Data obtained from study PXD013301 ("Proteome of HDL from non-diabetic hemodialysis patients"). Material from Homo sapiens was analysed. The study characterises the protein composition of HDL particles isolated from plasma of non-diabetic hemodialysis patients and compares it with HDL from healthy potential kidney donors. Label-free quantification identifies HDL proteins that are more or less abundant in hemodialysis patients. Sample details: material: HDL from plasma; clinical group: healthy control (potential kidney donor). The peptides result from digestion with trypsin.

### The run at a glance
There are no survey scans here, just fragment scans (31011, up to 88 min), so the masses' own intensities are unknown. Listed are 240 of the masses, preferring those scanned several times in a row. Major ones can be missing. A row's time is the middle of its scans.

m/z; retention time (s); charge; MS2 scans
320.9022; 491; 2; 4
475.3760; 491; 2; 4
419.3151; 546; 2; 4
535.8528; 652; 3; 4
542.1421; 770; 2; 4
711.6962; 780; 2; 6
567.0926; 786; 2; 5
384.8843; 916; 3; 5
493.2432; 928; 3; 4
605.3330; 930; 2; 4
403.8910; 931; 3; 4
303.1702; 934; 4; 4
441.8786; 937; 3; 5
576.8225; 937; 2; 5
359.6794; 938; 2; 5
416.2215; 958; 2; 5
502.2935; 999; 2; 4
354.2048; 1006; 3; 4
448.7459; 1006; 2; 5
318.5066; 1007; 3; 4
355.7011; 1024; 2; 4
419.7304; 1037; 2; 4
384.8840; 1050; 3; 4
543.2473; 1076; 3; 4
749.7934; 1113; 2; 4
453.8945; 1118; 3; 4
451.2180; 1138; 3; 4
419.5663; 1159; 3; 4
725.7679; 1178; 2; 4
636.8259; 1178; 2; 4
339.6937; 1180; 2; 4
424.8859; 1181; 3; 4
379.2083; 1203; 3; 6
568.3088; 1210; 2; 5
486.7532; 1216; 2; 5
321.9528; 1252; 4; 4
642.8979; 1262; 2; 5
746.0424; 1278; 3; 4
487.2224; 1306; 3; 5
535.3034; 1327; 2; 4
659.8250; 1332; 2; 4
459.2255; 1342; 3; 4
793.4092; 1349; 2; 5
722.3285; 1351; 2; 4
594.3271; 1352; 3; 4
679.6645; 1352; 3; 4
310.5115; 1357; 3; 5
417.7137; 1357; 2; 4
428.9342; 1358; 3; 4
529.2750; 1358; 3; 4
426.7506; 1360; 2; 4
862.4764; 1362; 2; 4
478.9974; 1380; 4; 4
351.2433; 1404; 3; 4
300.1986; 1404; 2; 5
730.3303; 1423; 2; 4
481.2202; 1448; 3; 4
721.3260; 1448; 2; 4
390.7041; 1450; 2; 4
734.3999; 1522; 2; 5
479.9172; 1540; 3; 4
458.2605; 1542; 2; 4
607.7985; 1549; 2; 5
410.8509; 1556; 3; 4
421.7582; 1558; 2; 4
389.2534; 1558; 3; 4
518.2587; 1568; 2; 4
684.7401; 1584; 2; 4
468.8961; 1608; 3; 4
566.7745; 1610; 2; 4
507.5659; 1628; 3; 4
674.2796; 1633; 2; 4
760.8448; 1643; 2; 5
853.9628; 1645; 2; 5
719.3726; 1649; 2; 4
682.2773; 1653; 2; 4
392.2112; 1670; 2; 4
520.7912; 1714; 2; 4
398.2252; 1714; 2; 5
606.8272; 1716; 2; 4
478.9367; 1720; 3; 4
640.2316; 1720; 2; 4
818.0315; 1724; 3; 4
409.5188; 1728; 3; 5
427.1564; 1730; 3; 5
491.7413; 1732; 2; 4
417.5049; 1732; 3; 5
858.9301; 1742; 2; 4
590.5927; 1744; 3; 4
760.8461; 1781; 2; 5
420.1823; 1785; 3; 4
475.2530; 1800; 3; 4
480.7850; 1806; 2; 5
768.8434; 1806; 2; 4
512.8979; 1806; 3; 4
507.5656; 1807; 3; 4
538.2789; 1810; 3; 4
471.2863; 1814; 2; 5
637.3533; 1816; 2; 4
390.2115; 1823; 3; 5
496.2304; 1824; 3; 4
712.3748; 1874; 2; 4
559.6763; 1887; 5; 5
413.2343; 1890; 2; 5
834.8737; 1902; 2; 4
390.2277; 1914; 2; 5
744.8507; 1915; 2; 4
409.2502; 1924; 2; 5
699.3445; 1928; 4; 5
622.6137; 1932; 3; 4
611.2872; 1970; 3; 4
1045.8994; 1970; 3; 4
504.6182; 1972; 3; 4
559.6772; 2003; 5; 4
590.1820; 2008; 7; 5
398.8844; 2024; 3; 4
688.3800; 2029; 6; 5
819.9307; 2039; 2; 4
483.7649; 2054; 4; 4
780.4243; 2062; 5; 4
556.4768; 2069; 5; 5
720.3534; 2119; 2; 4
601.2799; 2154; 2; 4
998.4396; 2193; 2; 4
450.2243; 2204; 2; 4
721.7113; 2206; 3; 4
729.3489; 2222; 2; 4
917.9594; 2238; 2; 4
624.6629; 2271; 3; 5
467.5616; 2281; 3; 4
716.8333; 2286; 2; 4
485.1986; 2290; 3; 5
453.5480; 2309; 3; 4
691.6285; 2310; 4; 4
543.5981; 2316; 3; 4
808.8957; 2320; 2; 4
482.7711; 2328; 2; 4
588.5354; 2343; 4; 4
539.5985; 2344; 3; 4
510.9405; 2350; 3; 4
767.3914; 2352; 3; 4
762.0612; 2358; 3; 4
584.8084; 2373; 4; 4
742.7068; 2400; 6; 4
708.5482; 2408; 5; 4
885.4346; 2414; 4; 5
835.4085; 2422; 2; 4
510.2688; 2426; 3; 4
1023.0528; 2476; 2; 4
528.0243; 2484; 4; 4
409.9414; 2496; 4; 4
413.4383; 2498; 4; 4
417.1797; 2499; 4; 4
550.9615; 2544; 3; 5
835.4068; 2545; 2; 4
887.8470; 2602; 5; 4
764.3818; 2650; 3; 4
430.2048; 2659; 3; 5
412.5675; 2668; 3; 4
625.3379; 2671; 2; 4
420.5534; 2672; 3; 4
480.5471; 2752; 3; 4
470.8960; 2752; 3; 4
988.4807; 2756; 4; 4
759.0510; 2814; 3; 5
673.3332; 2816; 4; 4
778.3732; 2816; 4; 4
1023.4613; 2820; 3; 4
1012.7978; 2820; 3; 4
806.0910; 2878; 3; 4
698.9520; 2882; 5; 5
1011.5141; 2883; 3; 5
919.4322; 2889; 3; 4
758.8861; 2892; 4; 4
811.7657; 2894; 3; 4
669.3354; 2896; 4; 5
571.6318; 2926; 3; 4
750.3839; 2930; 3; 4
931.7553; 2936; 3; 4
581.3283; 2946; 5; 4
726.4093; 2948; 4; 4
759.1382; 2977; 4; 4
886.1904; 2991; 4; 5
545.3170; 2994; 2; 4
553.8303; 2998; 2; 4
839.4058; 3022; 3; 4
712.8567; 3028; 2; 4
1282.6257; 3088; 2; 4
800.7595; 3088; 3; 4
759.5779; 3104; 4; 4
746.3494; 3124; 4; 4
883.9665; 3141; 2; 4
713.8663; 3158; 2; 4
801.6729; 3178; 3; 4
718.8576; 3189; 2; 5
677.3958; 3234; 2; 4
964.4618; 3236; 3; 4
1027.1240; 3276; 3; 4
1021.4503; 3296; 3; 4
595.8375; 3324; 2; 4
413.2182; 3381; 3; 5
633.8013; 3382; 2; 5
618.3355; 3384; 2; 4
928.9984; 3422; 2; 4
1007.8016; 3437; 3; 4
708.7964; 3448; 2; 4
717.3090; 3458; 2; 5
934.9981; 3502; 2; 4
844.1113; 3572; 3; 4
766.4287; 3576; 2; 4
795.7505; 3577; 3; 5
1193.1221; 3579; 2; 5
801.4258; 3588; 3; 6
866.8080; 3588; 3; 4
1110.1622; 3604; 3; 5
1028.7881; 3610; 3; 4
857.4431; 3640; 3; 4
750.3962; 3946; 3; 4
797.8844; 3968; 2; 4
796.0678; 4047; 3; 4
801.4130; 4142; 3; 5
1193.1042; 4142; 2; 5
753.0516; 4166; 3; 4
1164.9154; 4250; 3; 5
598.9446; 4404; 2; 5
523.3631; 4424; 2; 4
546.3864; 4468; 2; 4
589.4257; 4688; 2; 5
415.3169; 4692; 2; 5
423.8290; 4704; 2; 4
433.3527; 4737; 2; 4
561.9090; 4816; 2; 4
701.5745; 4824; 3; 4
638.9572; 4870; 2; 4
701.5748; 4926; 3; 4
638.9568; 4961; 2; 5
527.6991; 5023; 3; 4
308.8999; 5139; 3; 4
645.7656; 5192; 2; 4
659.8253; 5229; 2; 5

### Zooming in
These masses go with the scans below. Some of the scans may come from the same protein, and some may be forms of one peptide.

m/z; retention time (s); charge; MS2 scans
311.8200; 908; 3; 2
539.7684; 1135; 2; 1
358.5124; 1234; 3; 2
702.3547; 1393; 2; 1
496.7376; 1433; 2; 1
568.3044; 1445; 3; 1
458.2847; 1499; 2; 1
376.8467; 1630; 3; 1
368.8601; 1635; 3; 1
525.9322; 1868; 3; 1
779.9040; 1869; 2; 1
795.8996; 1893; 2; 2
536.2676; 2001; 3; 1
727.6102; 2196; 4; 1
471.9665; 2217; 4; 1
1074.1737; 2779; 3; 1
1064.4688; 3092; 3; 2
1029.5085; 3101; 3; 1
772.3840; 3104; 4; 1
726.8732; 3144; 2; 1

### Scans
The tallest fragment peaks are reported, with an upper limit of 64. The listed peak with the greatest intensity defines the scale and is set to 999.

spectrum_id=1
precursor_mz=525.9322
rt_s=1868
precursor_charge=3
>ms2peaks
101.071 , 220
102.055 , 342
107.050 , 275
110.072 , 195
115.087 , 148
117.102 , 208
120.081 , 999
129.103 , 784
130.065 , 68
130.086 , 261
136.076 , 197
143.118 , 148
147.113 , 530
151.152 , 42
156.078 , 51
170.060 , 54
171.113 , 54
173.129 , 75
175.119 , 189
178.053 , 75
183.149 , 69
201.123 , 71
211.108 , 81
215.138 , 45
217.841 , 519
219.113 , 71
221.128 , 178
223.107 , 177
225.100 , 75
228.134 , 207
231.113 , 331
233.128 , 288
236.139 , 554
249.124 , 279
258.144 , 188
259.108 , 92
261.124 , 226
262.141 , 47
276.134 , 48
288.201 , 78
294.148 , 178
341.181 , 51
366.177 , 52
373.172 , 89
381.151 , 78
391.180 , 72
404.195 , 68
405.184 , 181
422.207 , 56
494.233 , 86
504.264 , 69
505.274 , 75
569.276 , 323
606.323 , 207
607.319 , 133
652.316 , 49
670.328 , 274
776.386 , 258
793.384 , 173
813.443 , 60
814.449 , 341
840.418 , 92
Candidate sequences:
1. LN[Deamidated]HQLEGLTFQM[Oxidation]K, 0.80
2. LNHQ[Deamidated]LEGLTFQM[Oxidation]K, 0.15
From: Apolipoprotein A-IV (APOA4, P06727)
Peak labels under the best match: Q immonium 101.071, E immonium 102.055, H immonium 110.072, F immonium 120.081, y1-H2O 129.103, y1-NH3 130.086, y1 147.113, a2 201.123, b2-H2O 211.108, y2 294.148, b3 366.177, int N[Deamidated]HQ 381.151, y3-H2O 404.195, y3-NH3 405.184, y3 422.207, b4 494.233, b9 2+ 504.264, y4-CH4SO 505.274, y4 569.276, y5-CH4SO 606.323, b5 607.319, y5-H2O 652.316, y5 670.328, b7 793.384

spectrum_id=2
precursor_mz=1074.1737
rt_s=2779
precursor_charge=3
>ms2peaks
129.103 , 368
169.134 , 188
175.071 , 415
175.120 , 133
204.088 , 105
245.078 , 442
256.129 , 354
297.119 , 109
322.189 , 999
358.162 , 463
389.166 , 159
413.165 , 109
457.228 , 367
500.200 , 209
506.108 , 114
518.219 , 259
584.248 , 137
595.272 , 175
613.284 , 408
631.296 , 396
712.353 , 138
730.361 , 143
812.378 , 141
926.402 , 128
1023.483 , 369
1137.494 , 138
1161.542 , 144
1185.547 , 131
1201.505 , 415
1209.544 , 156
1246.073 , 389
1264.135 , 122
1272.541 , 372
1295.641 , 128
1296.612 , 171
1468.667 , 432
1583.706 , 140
Candidate sequences:
1. SSVDELVGIDYSLMKDPVASTSNLDM[Oxidation]DFR, 0.90
From: Phospholipid transfer protein (PLTP, P55058)
Peak labels: b2 175.071, y1 175.120, int DE 245.078, b3-H2O 256.129, y2 322.189, int DEL 358.162, b4 389.166, int VDEL 457.228, b5-H2O 500.200, b5 518.219, y4 584.248, b6-H2O 613.284, b6 631.296, b7-H2O 712.353, b7 730.361, y7 926.402, y10 1201.505, y22 2+ 1246.073, y11 1272.541, y13 1468.667, y14 1583.706

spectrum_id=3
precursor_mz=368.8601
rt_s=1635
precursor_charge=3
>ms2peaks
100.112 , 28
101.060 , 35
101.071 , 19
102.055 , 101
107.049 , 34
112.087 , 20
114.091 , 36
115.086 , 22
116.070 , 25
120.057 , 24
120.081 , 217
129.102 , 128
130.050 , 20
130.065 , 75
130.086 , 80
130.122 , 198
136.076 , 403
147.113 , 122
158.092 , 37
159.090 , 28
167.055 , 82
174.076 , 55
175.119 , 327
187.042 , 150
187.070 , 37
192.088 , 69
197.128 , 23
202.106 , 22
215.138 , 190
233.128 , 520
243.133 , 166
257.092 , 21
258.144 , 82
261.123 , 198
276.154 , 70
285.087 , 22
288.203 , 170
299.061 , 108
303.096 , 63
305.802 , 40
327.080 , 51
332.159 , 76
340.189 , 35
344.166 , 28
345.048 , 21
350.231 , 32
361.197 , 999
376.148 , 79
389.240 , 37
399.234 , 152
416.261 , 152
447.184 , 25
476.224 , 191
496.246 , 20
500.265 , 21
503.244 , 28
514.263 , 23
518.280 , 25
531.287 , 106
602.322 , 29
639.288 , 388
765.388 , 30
Candidate sequences:
1. LEPYADQLR, 0.99
From: Apolipoprotein A-IV (APOA4, P06727)
Peak labels: Q immonium 101.071, E immonium 102.055, R-NH3 immonium 112.087, Y immonium 136.076, y1-NH3 158.092, y1 175.119, a2 215.138, b2 243.133, y2 288.203, int PYA 332.159, b3 340.189, y3-NH3 399.234, y3 416.261, int PYAD 447.184, y8 2+ 496.246, b4 503.244, y4-NH3 514.263, y4 531.287, y5 602.322, y6 765.388

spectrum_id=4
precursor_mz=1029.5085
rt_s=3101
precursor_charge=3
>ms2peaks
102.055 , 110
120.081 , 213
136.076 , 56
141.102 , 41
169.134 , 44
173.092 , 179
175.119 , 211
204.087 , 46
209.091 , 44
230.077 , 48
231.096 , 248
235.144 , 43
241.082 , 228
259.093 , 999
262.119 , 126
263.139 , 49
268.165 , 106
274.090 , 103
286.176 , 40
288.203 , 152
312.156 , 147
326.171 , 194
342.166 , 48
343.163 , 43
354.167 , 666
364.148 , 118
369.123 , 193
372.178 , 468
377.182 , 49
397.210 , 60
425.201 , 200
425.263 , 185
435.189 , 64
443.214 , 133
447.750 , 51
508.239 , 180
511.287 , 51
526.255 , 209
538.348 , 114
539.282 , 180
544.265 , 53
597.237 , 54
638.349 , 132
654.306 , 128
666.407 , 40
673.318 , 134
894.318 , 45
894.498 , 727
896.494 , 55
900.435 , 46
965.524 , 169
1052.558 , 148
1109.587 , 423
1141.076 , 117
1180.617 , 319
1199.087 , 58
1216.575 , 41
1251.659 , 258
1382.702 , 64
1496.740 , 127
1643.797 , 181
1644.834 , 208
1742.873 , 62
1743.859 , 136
Candidate sequences:
1. EELATFDPVDNIVFNMAAGSAPMQLHLR, 0.99
From: Apolipoprotein M (APOM, O95445)
Peak labels: a1 102.055, F immonium 120.081, int AT 173.092, y1 175.119, int DN 230.077, a2 231.096, b2-H2O 241.082, b2 259.093, int FN 262.119, int LAT-H2O 268.165, int LAT 286.176, y2 288.203, int DPV 312.156, int DNI 343.163, b3-H2O 354.167, int TFD 364.148, b3 372.178, b4-H2O 425.201, y3 425.263, int ATFD 435.189, b4 443.214, y7 2+ 447.750, b5-H2O 526.255, y4 538.348, int PVDNI 539.282, b5 544.265, int PVDNIV 638.349, y5 666.407, b6-H2O 673.318, y7 894.498, y8 965.524, y9 1052.558, y10 1109.587, y21 2+ 1141.076, y11 1180.617, y12 1251.659, y13 1382.702, y14 1496.740, y15 1643.797, y16 1742.873

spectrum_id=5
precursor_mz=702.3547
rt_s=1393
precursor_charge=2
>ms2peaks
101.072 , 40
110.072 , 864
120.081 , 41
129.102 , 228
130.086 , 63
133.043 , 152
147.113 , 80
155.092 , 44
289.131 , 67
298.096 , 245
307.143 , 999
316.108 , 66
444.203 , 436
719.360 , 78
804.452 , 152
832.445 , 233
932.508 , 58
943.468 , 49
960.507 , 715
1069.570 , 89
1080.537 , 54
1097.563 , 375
Candidate sequences:
1. RLGMFNIQHC[Carbamidomethyl]K, 0.99
From: Alpha-1-antitrypsin (SERPINA1, P01009)
Peak labels: Q immonium 101.072, H immonium 110.072, F immonium 120.081, y1-H2O 129.102, y1-NH3 130.086, C(cam) immonium 133.043, y1 147.113, y2-H2O 289.131, int HC[Carbamidomethyl] 298.096, y2 307.143, y3 444.203, b6 719.360, a7 804.452, b7 832.445, a8 932.508, b8-NH3 943.468, b8 960.507, a9 1069.570, b9-NH3 1080.537, b9 1097.563

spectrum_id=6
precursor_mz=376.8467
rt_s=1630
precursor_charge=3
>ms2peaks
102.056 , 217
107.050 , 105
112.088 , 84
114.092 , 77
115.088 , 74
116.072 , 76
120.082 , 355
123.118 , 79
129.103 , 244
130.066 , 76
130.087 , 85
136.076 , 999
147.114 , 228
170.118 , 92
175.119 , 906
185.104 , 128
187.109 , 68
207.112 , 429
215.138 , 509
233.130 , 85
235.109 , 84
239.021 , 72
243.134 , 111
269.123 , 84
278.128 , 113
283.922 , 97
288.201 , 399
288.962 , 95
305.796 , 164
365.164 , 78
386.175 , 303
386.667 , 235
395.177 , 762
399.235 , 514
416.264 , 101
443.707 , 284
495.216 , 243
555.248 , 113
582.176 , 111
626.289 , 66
Compared with scan 3, this peptide measures about 23.96 Da heavier. Shared peaks include that scan's b2, y1, y2 and y3. Moved by the same mass: that scan's y4 to 555.248, y5 to 626.289.
Candidate sequences:
1. LEPYADQLR, carrying an aluminium ion in place of three protons (+23.958 Da) at an undetermined site, 0.90
From: Apolipoprotein A-IV (APOA4, P06727)
Peak labels: E immonium 102.056, R-NH3 immonium 112.088, Y immonium 136.076, y1 175.119, int YA-CO 207.112, a2 215.138, int YA 235.109, b2 243.134, y4-H2O 2+ 269.123, y4 2+ 278.128, y2 288.201, y6-H2O 2+ 386.175, y6-NH3 2+ 386.667, y6 2+ 395.177, y3-NH3 399.235, y3 416.264, y7 2+ 443.707, y4 555.248, y5 626.289

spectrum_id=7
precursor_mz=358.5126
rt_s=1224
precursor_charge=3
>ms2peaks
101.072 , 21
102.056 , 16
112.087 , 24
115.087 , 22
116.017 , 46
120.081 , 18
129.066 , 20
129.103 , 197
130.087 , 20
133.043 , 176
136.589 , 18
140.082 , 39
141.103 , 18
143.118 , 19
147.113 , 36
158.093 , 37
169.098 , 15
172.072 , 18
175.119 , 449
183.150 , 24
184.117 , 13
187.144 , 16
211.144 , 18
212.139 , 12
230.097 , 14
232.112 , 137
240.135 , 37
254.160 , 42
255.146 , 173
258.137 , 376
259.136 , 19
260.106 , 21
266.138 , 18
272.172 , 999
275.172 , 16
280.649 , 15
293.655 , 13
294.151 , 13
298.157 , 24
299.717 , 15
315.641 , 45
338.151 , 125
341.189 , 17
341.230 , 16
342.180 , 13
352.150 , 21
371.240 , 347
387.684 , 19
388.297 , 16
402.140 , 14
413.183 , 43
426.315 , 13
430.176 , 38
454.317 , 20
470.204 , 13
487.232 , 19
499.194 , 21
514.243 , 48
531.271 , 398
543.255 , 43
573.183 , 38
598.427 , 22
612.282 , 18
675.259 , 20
Candidate sequences:
1. M[Oxidation]KD[Dehydrated]GLC[Carbamidomethyl]VPR, 0.85
From: Apolipoprotein M (APOM, O95445)
Peak labels: R-NH3 immonium 112.087, C(cam) immonium 133.043, y2 2+ 136.589, y1-NH3 158.093, y1 175.119, b2-CH4SO 212.139, int C[Carbamidomethyl]V-CO 232.112, y2-H2O 254.160, y2-NH3 255.146, int C[Carbamidomethyl]V 260.106, y4 2+ 266.138, y2 272.172, b6 2+ 352.150, y3 371.240, b4 430.176, y4-NH3 514.243, y4 531.271, b5 543.255

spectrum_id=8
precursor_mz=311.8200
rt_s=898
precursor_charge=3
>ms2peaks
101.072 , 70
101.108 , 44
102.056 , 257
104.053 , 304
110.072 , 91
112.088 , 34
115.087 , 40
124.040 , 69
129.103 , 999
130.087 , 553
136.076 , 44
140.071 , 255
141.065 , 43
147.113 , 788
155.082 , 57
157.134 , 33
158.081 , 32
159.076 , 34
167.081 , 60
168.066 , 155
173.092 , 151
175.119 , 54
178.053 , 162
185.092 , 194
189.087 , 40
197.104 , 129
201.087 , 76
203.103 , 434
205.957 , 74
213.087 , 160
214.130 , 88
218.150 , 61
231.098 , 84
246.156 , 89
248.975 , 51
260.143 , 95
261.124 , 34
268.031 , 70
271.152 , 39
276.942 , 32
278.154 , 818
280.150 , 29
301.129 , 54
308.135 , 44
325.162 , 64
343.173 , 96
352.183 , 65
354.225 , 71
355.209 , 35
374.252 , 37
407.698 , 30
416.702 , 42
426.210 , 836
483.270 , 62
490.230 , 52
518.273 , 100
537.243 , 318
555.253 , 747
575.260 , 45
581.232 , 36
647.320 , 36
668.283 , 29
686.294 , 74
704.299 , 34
Candidate sequences:
1. TEGRPDMK, 0.99
From: Apolipoprotein M (APOM, O95445)
Peak labels: K immonium 101.108, E immonium 102.056, M immonium 104.053, R-NH3 immonium 112.088, y1-H2O 129.103, y1-NH3 130.087, y1 147.113, a2 203.103, b2-H2O 213.087, int GR 214.130, b2 231.098, y2-H2O 260.143, y2-NH3 261.124, y2 278.154, y6-H2O 2+ 343.173, y6 2+ 352.183, y7-H2O 2+ 407.698, y7 2+ 416.702, b4-H2O 426.210, y4 490.230

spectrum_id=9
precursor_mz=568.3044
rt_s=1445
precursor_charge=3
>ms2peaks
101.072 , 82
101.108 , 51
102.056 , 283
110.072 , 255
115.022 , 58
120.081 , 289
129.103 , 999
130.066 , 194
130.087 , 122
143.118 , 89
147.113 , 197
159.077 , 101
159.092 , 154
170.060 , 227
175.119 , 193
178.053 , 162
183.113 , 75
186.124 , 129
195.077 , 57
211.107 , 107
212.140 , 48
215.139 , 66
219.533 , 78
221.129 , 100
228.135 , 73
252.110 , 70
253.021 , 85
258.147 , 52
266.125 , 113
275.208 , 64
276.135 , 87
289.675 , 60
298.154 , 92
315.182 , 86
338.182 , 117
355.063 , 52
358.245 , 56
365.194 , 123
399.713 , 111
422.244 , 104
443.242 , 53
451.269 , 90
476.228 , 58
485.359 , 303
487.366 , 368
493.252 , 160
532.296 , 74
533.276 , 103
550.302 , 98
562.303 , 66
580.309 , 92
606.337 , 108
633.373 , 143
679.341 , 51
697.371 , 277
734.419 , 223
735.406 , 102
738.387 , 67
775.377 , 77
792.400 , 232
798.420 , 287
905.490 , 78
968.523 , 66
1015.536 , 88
Candidate sequences:
1. LNHQLEGLTFQM[Oxidation]KK, 0.99
From: Apolipoprotein A-IV (APOA4, P06727)
Peak labels: Q immonium 101.072, K immonium 101.108, E immonium 102.056, H immonium 110.072, F immonium 120.081, y1-H2O 129.103, y1-NH3 130.087, y1 147.113, b2-NH3 211.107, b2 228.135, y2 275.208, y3-CH4SO 358.245, b3 365.194, y6 2+ 399.713, y3 422.244, b4-NH3 476.228, b4 493.252, y4-H2O 532.296, y4-NH3 533.276, y4 550.302, precursor-H2O 3+ 562.303, b5 606.337, y5-CH4SO 633.373, y5 697.371, y6-CH4SO 734.419, y12 2+ 738.387, b7-NH3 775.377, b7 792.400, y6 798.420, b8 905.490, y8 968.523

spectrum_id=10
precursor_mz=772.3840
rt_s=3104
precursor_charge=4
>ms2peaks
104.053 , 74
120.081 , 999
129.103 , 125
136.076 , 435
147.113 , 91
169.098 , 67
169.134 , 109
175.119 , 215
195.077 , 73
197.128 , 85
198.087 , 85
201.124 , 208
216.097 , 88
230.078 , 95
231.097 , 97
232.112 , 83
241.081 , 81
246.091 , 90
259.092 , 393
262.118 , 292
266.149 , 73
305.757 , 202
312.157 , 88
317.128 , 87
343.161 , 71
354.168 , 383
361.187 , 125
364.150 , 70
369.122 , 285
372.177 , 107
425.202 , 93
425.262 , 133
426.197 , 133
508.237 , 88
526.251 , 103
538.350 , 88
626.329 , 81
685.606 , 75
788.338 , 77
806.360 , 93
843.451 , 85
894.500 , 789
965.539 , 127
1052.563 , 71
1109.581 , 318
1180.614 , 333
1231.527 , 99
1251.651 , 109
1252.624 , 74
The same neutral mass as scan 4, at another charge and at about the same time. Recurring here: scan 4's y3, y4, y7, y8, y9, y10, y11 and y12.
Candidate sequences:
1. EELATFDPVDNIVFNMAAGSAPMQLHLR, 0.90
From: Apolipoprotein M (APOM, O95445)
Peak labels: M immonium 104.053, F immonium 120.081, int AP 169.098, int PV-CO 169.134, y1 175.119, int PV 197.128, int AGS-H2O 198.087, int AGS 216.097, int DN 230.078, a2 231.097, b2-H2O 241.081, int NM 246.091, b2 259.092, int FN 262.118, int DPV 312.157, int NMA 317.128, int DNI 343.161, b3-H2O 354.168, int VFN 361.187, int TFD 364.150, b3 372.177, b4-H2O 425.202, y3 425.262, int PVDN 426.197, b5-H2O 526.251, y4 538.350, y12 2+ 626.329, b7-H2O 788.338, b7 806.360, y7 894.500, y8 965.539, y9 1052.563, y10 1109.581, y11 1180.614, b11 1231.527, y12 1251.651

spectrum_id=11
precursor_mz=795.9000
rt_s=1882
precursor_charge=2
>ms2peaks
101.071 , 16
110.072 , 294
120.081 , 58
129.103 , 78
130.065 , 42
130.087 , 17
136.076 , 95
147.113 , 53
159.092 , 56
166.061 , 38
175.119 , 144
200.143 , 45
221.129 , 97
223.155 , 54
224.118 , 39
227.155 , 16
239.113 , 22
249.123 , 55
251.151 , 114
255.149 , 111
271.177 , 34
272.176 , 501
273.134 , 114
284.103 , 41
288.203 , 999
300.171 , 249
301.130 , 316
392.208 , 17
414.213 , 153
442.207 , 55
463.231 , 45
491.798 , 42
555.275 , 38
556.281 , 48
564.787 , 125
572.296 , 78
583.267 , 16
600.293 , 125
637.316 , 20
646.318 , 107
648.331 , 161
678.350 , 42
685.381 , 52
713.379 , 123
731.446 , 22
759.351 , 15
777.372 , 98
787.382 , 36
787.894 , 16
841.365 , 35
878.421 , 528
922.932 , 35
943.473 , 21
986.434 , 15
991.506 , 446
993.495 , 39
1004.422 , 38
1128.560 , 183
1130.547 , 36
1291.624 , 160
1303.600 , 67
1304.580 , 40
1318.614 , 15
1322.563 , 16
Candidate sequences:
1. WIYHLTEGSTDLR, 0.99
From: Apolipoprotein M (APOM, O95445)
Peak labels: H immonium 110.072, Y immonium 136.076, W immonium 159.092, y1 175.119, int HL-CO 223.155, int HL 251.151, y2-NH3 271.177, a2 272.176, int YH-CO 273.134, y2 288.203, b2 300.171, int YH 301.130, int IYH 414.213, b3 463.231, y10 2+ 564.787, a4 572.296, b4 600.293, y11-H2O 2+ 637.316, y11 2+ 646.318, y6 648.331, a5 685.381, b5 713.379, y7 777.372, precursor-NH3 2+ 787.382, y8 878.421, b7 943.473, y9 991.506, y10 1128.560, y11 1291.624, b11 1303.600

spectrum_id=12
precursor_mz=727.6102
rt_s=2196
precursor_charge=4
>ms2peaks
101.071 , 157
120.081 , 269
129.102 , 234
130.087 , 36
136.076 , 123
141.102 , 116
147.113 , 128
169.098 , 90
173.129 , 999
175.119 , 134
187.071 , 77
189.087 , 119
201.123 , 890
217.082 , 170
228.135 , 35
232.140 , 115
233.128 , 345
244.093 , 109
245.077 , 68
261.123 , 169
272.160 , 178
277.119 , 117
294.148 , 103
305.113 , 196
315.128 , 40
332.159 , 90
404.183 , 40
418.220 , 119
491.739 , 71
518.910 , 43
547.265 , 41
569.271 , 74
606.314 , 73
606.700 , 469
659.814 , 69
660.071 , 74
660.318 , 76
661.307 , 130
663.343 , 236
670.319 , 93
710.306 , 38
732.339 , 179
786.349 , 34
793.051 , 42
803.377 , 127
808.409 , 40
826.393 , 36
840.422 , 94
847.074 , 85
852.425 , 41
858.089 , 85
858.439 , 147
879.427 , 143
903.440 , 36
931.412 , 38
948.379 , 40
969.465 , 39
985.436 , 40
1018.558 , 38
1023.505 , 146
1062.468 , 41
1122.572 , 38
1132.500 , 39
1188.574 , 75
Candidate sequences:
1. SLAPYAQDTQEKLN[Deamidated]HQLEGLTFQM[Oxidation]K, 0.45
2. SLAPYAQ[Deamidated]DTQEKLNHQLEGLTFQM[Oxidation]K, 0.15
3. SLAPYAQDTQEKLNHQ[Deamidated]LEGLTFQM[Oxidation]K, 0.15
4. SLAPYAQDTQ[Deamidated]EKLNHQLEGLTFQM[Oxidation]K, 0.10
From: Apolipoprotein A-IV (APOA4, P06727)
Peak labels under the best match: Q immonium 101.071, F immonium 120.081, y1-H2O 129.102, y1-NH3 130.087, Y immonium 136.076, int AP-CO 141.102, y1 147.113, int AP 169.098, a2 173.129, int EG 187.071, int DT-CO 189.087, b2 201.123, int DT 217.082, int PY-CO 233.128, int QD 244.093, int PY 261.123, b3 272.160, y2-NH3 277.119, y2 294.148, int AQD 315.128, int APY 332.159, y4 569.271, y5 670.319, y7 840.422, y21 3+ 847.074, y22 3+ 879.427, y8 969.465, y9-CH4SO 1018.558, y20 2+ 1188.574

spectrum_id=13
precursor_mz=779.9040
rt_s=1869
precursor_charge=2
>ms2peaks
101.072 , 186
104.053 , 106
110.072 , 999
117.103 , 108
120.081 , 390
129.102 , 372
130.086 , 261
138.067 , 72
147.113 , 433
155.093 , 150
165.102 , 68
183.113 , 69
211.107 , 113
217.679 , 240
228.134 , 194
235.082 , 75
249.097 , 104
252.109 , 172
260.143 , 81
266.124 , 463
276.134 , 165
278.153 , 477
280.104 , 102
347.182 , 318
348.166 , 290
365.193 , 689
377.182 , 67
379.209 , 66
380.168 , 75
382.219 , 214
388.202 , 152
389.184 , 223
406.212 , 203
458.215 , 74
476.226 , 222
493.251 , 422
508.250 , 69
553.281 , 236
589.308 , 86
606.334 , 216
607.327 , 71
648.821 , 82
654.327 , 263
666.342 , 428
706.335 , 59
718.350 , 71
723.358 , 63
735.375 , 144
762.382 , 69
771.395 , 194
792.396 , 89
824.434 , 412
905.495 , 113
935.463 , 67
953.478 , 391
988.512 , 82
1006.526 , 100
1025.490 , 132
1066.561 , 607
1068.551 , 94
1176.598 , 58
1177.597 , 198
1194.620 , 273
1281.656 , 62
Relative to scan 9, this peptide measures about 144.10 Da lighter. The peaks in common include scan 9's b2, b3, b4, b5, b7 and y1. Shifted by that mass: that scan's y3 to 278.153 (y2 here), y4 to 406.212 (y3 here), y5 to 553.281 (y4 here), y6 to 654.327 (y5 here), y8 to 824.434 (y7 here).
Candidate sequences:
1. LNHQLEGLTFQMK, 0.99
From: Apolipoprotein A-IV (APOA4, P06727)
Peak labels: Q immonium 101.072, M immonium 104.053, H immonium 110.072, F immonium 120.081, y1-H2O 129.102, y1-NH3 130.086, y1 147.113, b2-NH3 211.107, b2 228.134, int NH 252.109, y2-H2O 260.143, int HQ 266.124, int FQ 276.134, y2 278.153, b3-H2O 347.182, b3-NH3 348.166, b3 365.193, int TFQ 377.182, int HQL 379.209, int NHQ 380.168, y3-H2O 388.202, y3-NH3 389.184, y3 406.212, b4-NH3 476.226, b4 493.251, int HQLE 508.250, y4 553.281, b5-NH3 589.308, b5 606.334, y5 654.327, y11 2+ 666.342, b6-NH3 718.350, y12 2+ 723.358, b6 735.375, precursor-NH3 2+ 771.395, b7 792.396, y7 824.434, y8-H2O 935.463, y8 953.478, b9-H2O 988.512, b9 1006.526, y9 1066.561, y10-H2O 1176.598, y10-NH3 1177.597, y10 1194.620, b11 1281.656

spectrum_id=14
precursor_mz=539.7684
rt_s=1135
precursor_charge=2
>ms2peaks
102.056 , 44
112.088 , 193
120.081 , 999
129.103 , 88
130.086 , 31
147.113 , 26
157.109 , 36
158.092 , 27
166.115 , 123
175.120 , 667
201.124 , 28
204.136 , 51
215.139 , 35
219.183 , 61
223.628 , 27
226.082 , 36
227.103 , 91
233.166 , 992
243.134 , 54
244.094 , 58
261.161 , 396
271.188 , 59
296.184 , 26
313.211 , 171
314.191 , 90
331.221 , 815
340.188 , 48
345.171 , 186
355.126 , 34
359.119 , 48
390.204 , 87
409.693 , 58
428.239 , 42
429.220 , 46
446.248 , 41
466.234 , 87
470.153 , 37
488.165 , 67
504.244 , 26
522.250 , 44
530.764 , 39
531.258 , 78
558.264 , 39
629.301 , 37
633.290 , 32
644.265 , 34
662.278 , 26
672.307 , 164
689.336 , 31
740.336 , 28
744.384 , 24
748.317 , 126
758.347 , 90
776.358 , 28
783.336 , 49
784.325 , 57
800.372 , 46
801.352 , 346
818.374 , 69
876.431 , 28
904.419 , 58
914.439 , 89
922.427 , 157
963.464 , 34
Candidate sequences:
1. FLENEDRR, 0.99
From: Alpha-1-antitrypsin (SERPINA1, P01009)
Peak labels: E immonium 102.056, R-NH3 immonium 112.088, F immonium 120.081, y1-H2O 157.109, y1-NH3 158.092, y1 175.120, int LE-CO 215.139, int EN-H2O 226.082, a2 233.166, int LE 243.134, int EN 244.094, b2 261.161, y2-H2O 313.211, y2-NH3 314.191, y2 331.221, y5 2+ 345.171, int NED 359.119, b3 390.204, y6 2+ 409.693, y3-H2O 428.239, y3-NH3 429.220, y3 446.248, y7 2+ 466.234, int ENED 488.165, b4 504.244, precursor-H2O 2+ 530.764, precursor-NH3 2+ 531.258, y4-NH3 558.264, b5 633.290, y5-NH3 672.307, y5 689.336, b6 748.317, y6-H2O 800.372, y6-NH3 801.352, y6 818.374, b7 904.419, y7-NH3 914.439

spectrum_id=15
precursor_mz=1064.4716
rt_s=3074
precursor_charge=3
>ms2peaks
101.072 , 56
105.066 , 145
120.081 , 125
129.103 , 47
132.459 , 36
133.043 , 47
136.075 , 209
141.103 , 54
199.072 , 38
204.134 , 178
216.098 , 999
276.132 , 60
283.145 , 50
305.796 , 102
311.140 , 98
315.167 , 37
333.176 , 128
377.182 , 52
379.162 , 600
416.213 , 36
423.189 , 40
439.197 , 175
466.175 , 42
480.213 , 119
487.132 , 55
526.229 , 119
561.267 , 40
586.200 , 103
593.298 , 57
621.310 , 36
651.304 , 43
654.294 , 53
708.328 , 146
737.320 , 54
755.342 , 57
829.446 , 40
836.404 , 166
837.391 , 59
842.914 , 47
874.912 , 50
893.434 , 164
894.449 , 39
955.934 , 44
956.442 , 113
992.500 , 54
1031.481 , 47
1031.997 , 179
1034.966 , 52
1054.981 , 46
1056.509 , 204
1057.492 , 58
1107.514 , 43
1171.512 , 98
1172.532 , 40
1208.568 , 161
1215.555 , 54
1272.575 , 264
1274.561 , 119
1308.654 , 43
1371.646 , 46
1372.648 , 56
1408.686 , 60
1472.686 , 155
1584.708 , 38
Candidate sequences: no confident match

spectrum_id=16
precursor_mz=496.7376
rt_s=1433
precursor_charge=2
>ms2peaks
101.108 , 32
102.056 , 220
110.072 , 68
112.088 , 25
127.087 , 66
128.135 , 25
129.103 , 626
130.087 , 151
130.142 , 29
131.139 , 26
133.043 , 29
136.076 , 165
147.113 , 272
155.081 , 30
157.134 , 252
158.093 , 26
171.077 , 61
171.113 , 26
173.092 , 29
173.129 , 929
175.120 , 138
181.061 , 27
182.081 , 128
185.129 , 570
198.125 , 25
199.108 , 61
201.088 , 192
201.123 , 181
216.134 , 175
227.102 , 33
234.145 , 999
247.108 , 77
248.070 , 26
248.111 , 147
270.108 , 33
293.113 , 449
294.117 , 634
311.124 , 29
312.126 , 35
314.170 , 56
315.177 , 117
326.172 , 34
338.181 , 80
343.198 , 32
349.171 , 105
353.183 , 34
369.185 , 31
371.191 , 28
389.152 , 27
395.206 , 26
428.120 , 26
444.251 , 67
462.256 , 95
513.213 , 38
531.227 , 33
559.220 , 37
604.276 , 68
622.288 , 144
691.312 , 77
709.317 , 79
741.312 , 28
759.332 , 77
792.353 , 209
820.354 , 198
Candidate sequences:
1. SLT[Dehydrated]SC[Carbamidomethyl]LDSK, 0.85
From: Apolipoprotein M (APOM, O95445)
Peak labels: K immonium 101.108, y1-H2O 129.103, y1-NH3 130.087, C(cam) immonium 133.043, y1 147.113, int T[Dehydrated]S 171.077, a2 173.129, b2 201.123, y2-H2O 216.134, y2 234.145, int SC[Carbamidomethyl] 248.070, a4 343.198, y3 349.171, b4-H2O 353.183, b4 371.191, int C[Carbamidomethyl]LD 389.152, y4-H2O 444.251, y4 462.256, b5-H2O 513.213, b5 531.227, y5-H2O 604.276, y5 622.288, y6-H2O 691.312, y6 709.317, b7 759.332, y7 792.353

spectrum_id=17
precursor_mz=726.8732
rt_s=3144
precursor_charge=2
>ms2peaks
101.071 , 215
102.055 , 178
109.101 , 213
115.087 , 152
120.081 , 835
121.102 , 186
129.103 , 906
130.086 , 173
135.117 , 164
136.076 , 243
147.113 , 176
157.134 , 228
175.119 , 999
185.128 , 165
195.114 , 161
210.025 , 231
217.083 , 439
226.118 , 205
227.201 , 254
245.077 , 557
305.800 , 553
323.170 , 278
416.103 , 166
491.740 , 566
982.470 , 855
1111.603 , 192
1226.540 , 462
Candidate sequences: unidentified

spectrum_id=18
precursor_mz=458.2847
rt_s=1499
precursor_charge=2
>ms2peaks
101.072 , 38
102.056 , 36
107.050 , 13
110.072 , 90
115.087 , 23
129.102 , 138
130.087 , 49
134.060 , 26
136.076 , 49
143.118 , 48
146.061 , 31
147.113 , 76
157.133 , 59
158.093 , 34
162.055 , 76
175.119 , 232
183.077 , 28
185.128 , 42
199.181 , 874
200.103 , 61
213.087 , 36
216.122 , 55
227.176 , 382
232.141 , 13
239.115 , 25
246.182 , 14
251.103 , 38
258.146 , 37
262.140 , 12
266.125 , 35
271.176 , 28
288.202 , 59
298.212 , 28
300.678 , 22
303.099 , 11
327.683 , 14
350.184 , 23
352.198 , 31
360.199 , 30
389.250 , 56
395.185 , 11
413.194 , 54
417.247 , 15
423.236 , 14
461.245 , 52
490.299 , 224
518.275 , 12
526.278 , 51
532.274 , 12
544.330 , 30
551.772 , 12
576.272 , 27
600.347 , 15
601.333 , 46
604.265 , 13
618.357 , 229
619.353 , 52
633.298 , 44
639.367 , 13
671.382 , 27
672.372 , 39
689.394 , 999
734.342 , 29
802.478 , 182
Candidate sequences:
1. LLAQTTLR, 0.99
From: Stomatin (STOM, P27105) (or a close relative)
Peak labels: Q immonium 101.072, int LA-CO 157.133, y1-NH3 158.093, y1 175.119, int LA 185.128, a2 199.181, int AQ 200.103, b2 227.176, y2-NH3 271.176, y2 288.202, b3 298.212, y5-H2O 2+ 300.678, y3 389.250, y4 490.299, y5-H2O 600.347, y5-NH3 601.333, y5 618.357, y6-H2O 671.382, y6-NH3 672.372, y6 689.394, y7 802.478

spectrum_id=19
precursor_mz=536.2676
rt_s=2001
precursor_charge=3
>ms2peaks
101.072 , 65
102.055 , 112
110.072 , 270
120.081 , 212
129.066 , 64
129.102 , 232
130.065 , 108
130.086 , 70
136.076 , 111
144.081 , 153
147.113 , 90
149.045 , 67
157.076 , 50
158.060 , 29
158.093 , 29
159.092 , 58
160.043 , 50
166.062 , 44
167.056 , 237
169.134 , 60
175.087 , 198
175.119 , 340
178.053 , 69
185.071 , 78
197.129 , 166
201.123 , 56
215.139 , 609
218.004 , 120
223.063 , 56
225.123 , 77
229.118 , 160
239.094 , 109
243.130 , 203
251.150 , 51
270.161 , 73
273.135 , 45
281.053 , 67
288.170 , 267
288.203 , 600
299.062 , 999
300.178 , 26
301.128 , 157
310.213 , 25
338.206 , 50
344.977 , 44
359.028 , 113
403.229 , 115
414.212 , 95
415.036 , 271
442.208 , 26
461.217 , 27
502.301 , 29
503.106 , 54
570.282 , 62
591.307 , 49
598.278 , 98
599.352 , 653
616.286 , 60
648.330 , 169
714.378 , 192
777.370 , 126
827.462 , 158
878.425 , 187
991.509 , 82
Relative to scan 11, the neutral mass is about 16.00 Da heavier. The peaks in common include that scan's y1, y2, y6, y7, y8 and y9. Moved by the same mass: that scan's b4 to 616.286.
Candidate sequences:
1. W[Oxidation]IYHLTEGSTDLR, 0.70
From: Apolipoprotein M (APOM, O95445), if the peptide is right
Peak labels: E immonium 102.055, H immonium 110.072, Y immonium 136.076, y1-NH3 158.093, W immonium 159.092, a1 175.087, y1 175.119, a2 288.170, y2 288.203, y3 403.229, int IYH 414.212, b3-H2O 461.217, y5 591.307, b4-H2O 598.278, b4 616.286, y6 648.330, y7 777.370, y8 878.425, y9 991.509

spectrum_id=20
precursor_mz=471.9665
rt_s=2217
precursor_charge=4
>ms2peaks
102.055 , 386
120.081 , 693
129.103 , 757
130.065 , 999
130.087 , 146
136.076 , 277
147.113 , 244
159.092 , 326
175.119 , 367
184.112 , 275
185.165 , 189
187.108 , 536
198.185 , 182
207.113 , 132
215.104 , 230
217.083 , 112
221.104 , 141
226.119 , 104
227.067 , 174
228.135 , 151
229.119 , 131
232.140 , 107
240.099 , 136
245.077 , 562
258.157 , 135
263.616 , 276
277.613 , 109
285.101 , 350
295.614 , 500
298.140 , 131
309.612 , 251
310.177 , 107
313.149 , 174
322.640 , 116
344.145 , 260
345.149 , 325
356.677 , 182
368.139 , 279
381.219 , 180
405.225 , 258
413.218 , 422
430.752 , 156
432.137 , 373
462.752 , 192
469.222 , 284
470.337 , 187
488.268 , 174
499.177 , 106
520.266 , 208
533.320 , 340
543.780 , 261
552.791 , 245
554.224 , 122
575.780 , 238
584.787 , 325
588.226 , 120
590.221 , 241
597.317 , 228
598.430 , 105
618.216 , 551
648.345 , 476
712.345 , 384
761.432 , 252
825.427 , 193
Candidate sequences:
1. MHM[Dioxidation]WVEDVLDKFM[Oxidation]R, 0.40
2. M[Dioxidation]HMWVEDVLDKFM[Oxidation]R, 0.40
3. MHMW[Dioxidation]VEDVLDKFM[Oxidation]R, 0.05
From: Prenylcysteine oxidase 1 (PCYOX1, Q9UHG3)
Peak labels under the best match: E immonium 102.055, F immonium 120.081, W immonium 159.092, y1 175.119, y2-CH4SO 258.157, b4 2+ 309.612, int VED 344.145, y5 2+ 356.677, y6-CH4SO 2+ 381.219, y3-CH4SO 405.225, y6 2+ 413.218, y7-CH4SO 2+ 430.752, b3 432.137, y7 2+ 462.752, y3 469.222, y8-CH4SO 2+ 488.268, y8 2+ 520.266, y4-CH4SO 533.320, y9-CH4SO 2+ 552.791, y9-H2O 2+ 575.780, y9 2+ 584.787, a4 590.221, y4 597.317, b4 618.216, y5-CH4SO 648.345, y5 712.345, y6-CH4SO 761.432, y6 825.427

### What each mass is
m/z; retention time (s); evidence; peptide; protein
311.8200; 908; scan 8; TEGRPDMK; APOM
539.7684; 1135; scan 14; FLENEDRR; SERPINA1
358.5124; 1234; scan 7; M[Oxidation]KD[Dehydrated]GLC[Carbamidomethyl]VPR; APOM
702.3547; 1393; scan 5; RLGMFNIQHC[Carbamidomethyl]K; SERPINA1
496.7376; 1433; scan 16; SLT[Dehydrated]SC[Carbamidomethyl]LDSK; APOM
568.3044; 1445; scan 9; LNHQLEGLTFQM[Oxidation]KK; APOA4
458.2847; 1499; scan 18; LLAQTTLR; STOM (or a close relative)
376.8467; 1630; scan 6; LEPYADQLR plus an aluminium ion in place of three protons (+23.958 Da), site not determined; APOA4
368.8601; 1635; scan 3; LEPYADQLR; APOA4
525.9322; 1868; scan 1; LN[Deamidated]HQLEGLTFQM[Oxidation]K (site uncertain); APOA4
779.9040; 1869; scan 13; LNHQLEGLTFQMK; APOA4
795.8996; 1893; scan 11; WIYHLTEGSTDLR; APOM
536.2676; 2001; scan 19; W[Oxidation]IYHLTEGSTDLR (uncertain); APOM, if the peptide is right
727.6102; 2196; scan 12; SLAPYAQDTQEKLN[Deamidated]HQLEGLTFQM[Oxidation]K (site uncertain); APOA4
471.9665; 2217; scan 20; MHM[Dioxidation]WVEDVLDKFM[Oxidation]R (site uncertain); PCYOX1
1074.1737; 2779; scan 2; SSVDELVGIDYSLMKDPVASTSNLDM[Oxidation]DFR; PLTP
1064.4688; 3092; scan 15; not assigned; -
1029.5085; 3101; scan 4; EELATFDPVDNIVFNMAAGSAPMQLHLR; APOM
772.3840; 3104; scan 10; EELATFDPVDNIVFNMAAGSAPMQLHLR; APOM
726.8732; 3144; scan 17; not assigned; -

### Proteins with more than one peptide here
- Scans 1, 3, 6, 9, 12 and 13: 4 peptides of Apolipoprotein A-IV (APOA4, P06727). These scans cover residues 135-143 and 222-247 of its 396 residues.
- Scans 4, 7, 8, 10, 11 and 16: 5 peptides of Apolipoprotein M (APOM, O95445). These scans cover residues 58-85, 90-98, 100-120 and 163-171 of its 188 residues. Scan 19 may belong here too.
- Scans 5 and 14: 2 peptides of Alpha-1-antitrypsin (SERPINA1, P01009). These scans cover residues 247-257 and 299-306 of its 418 residues.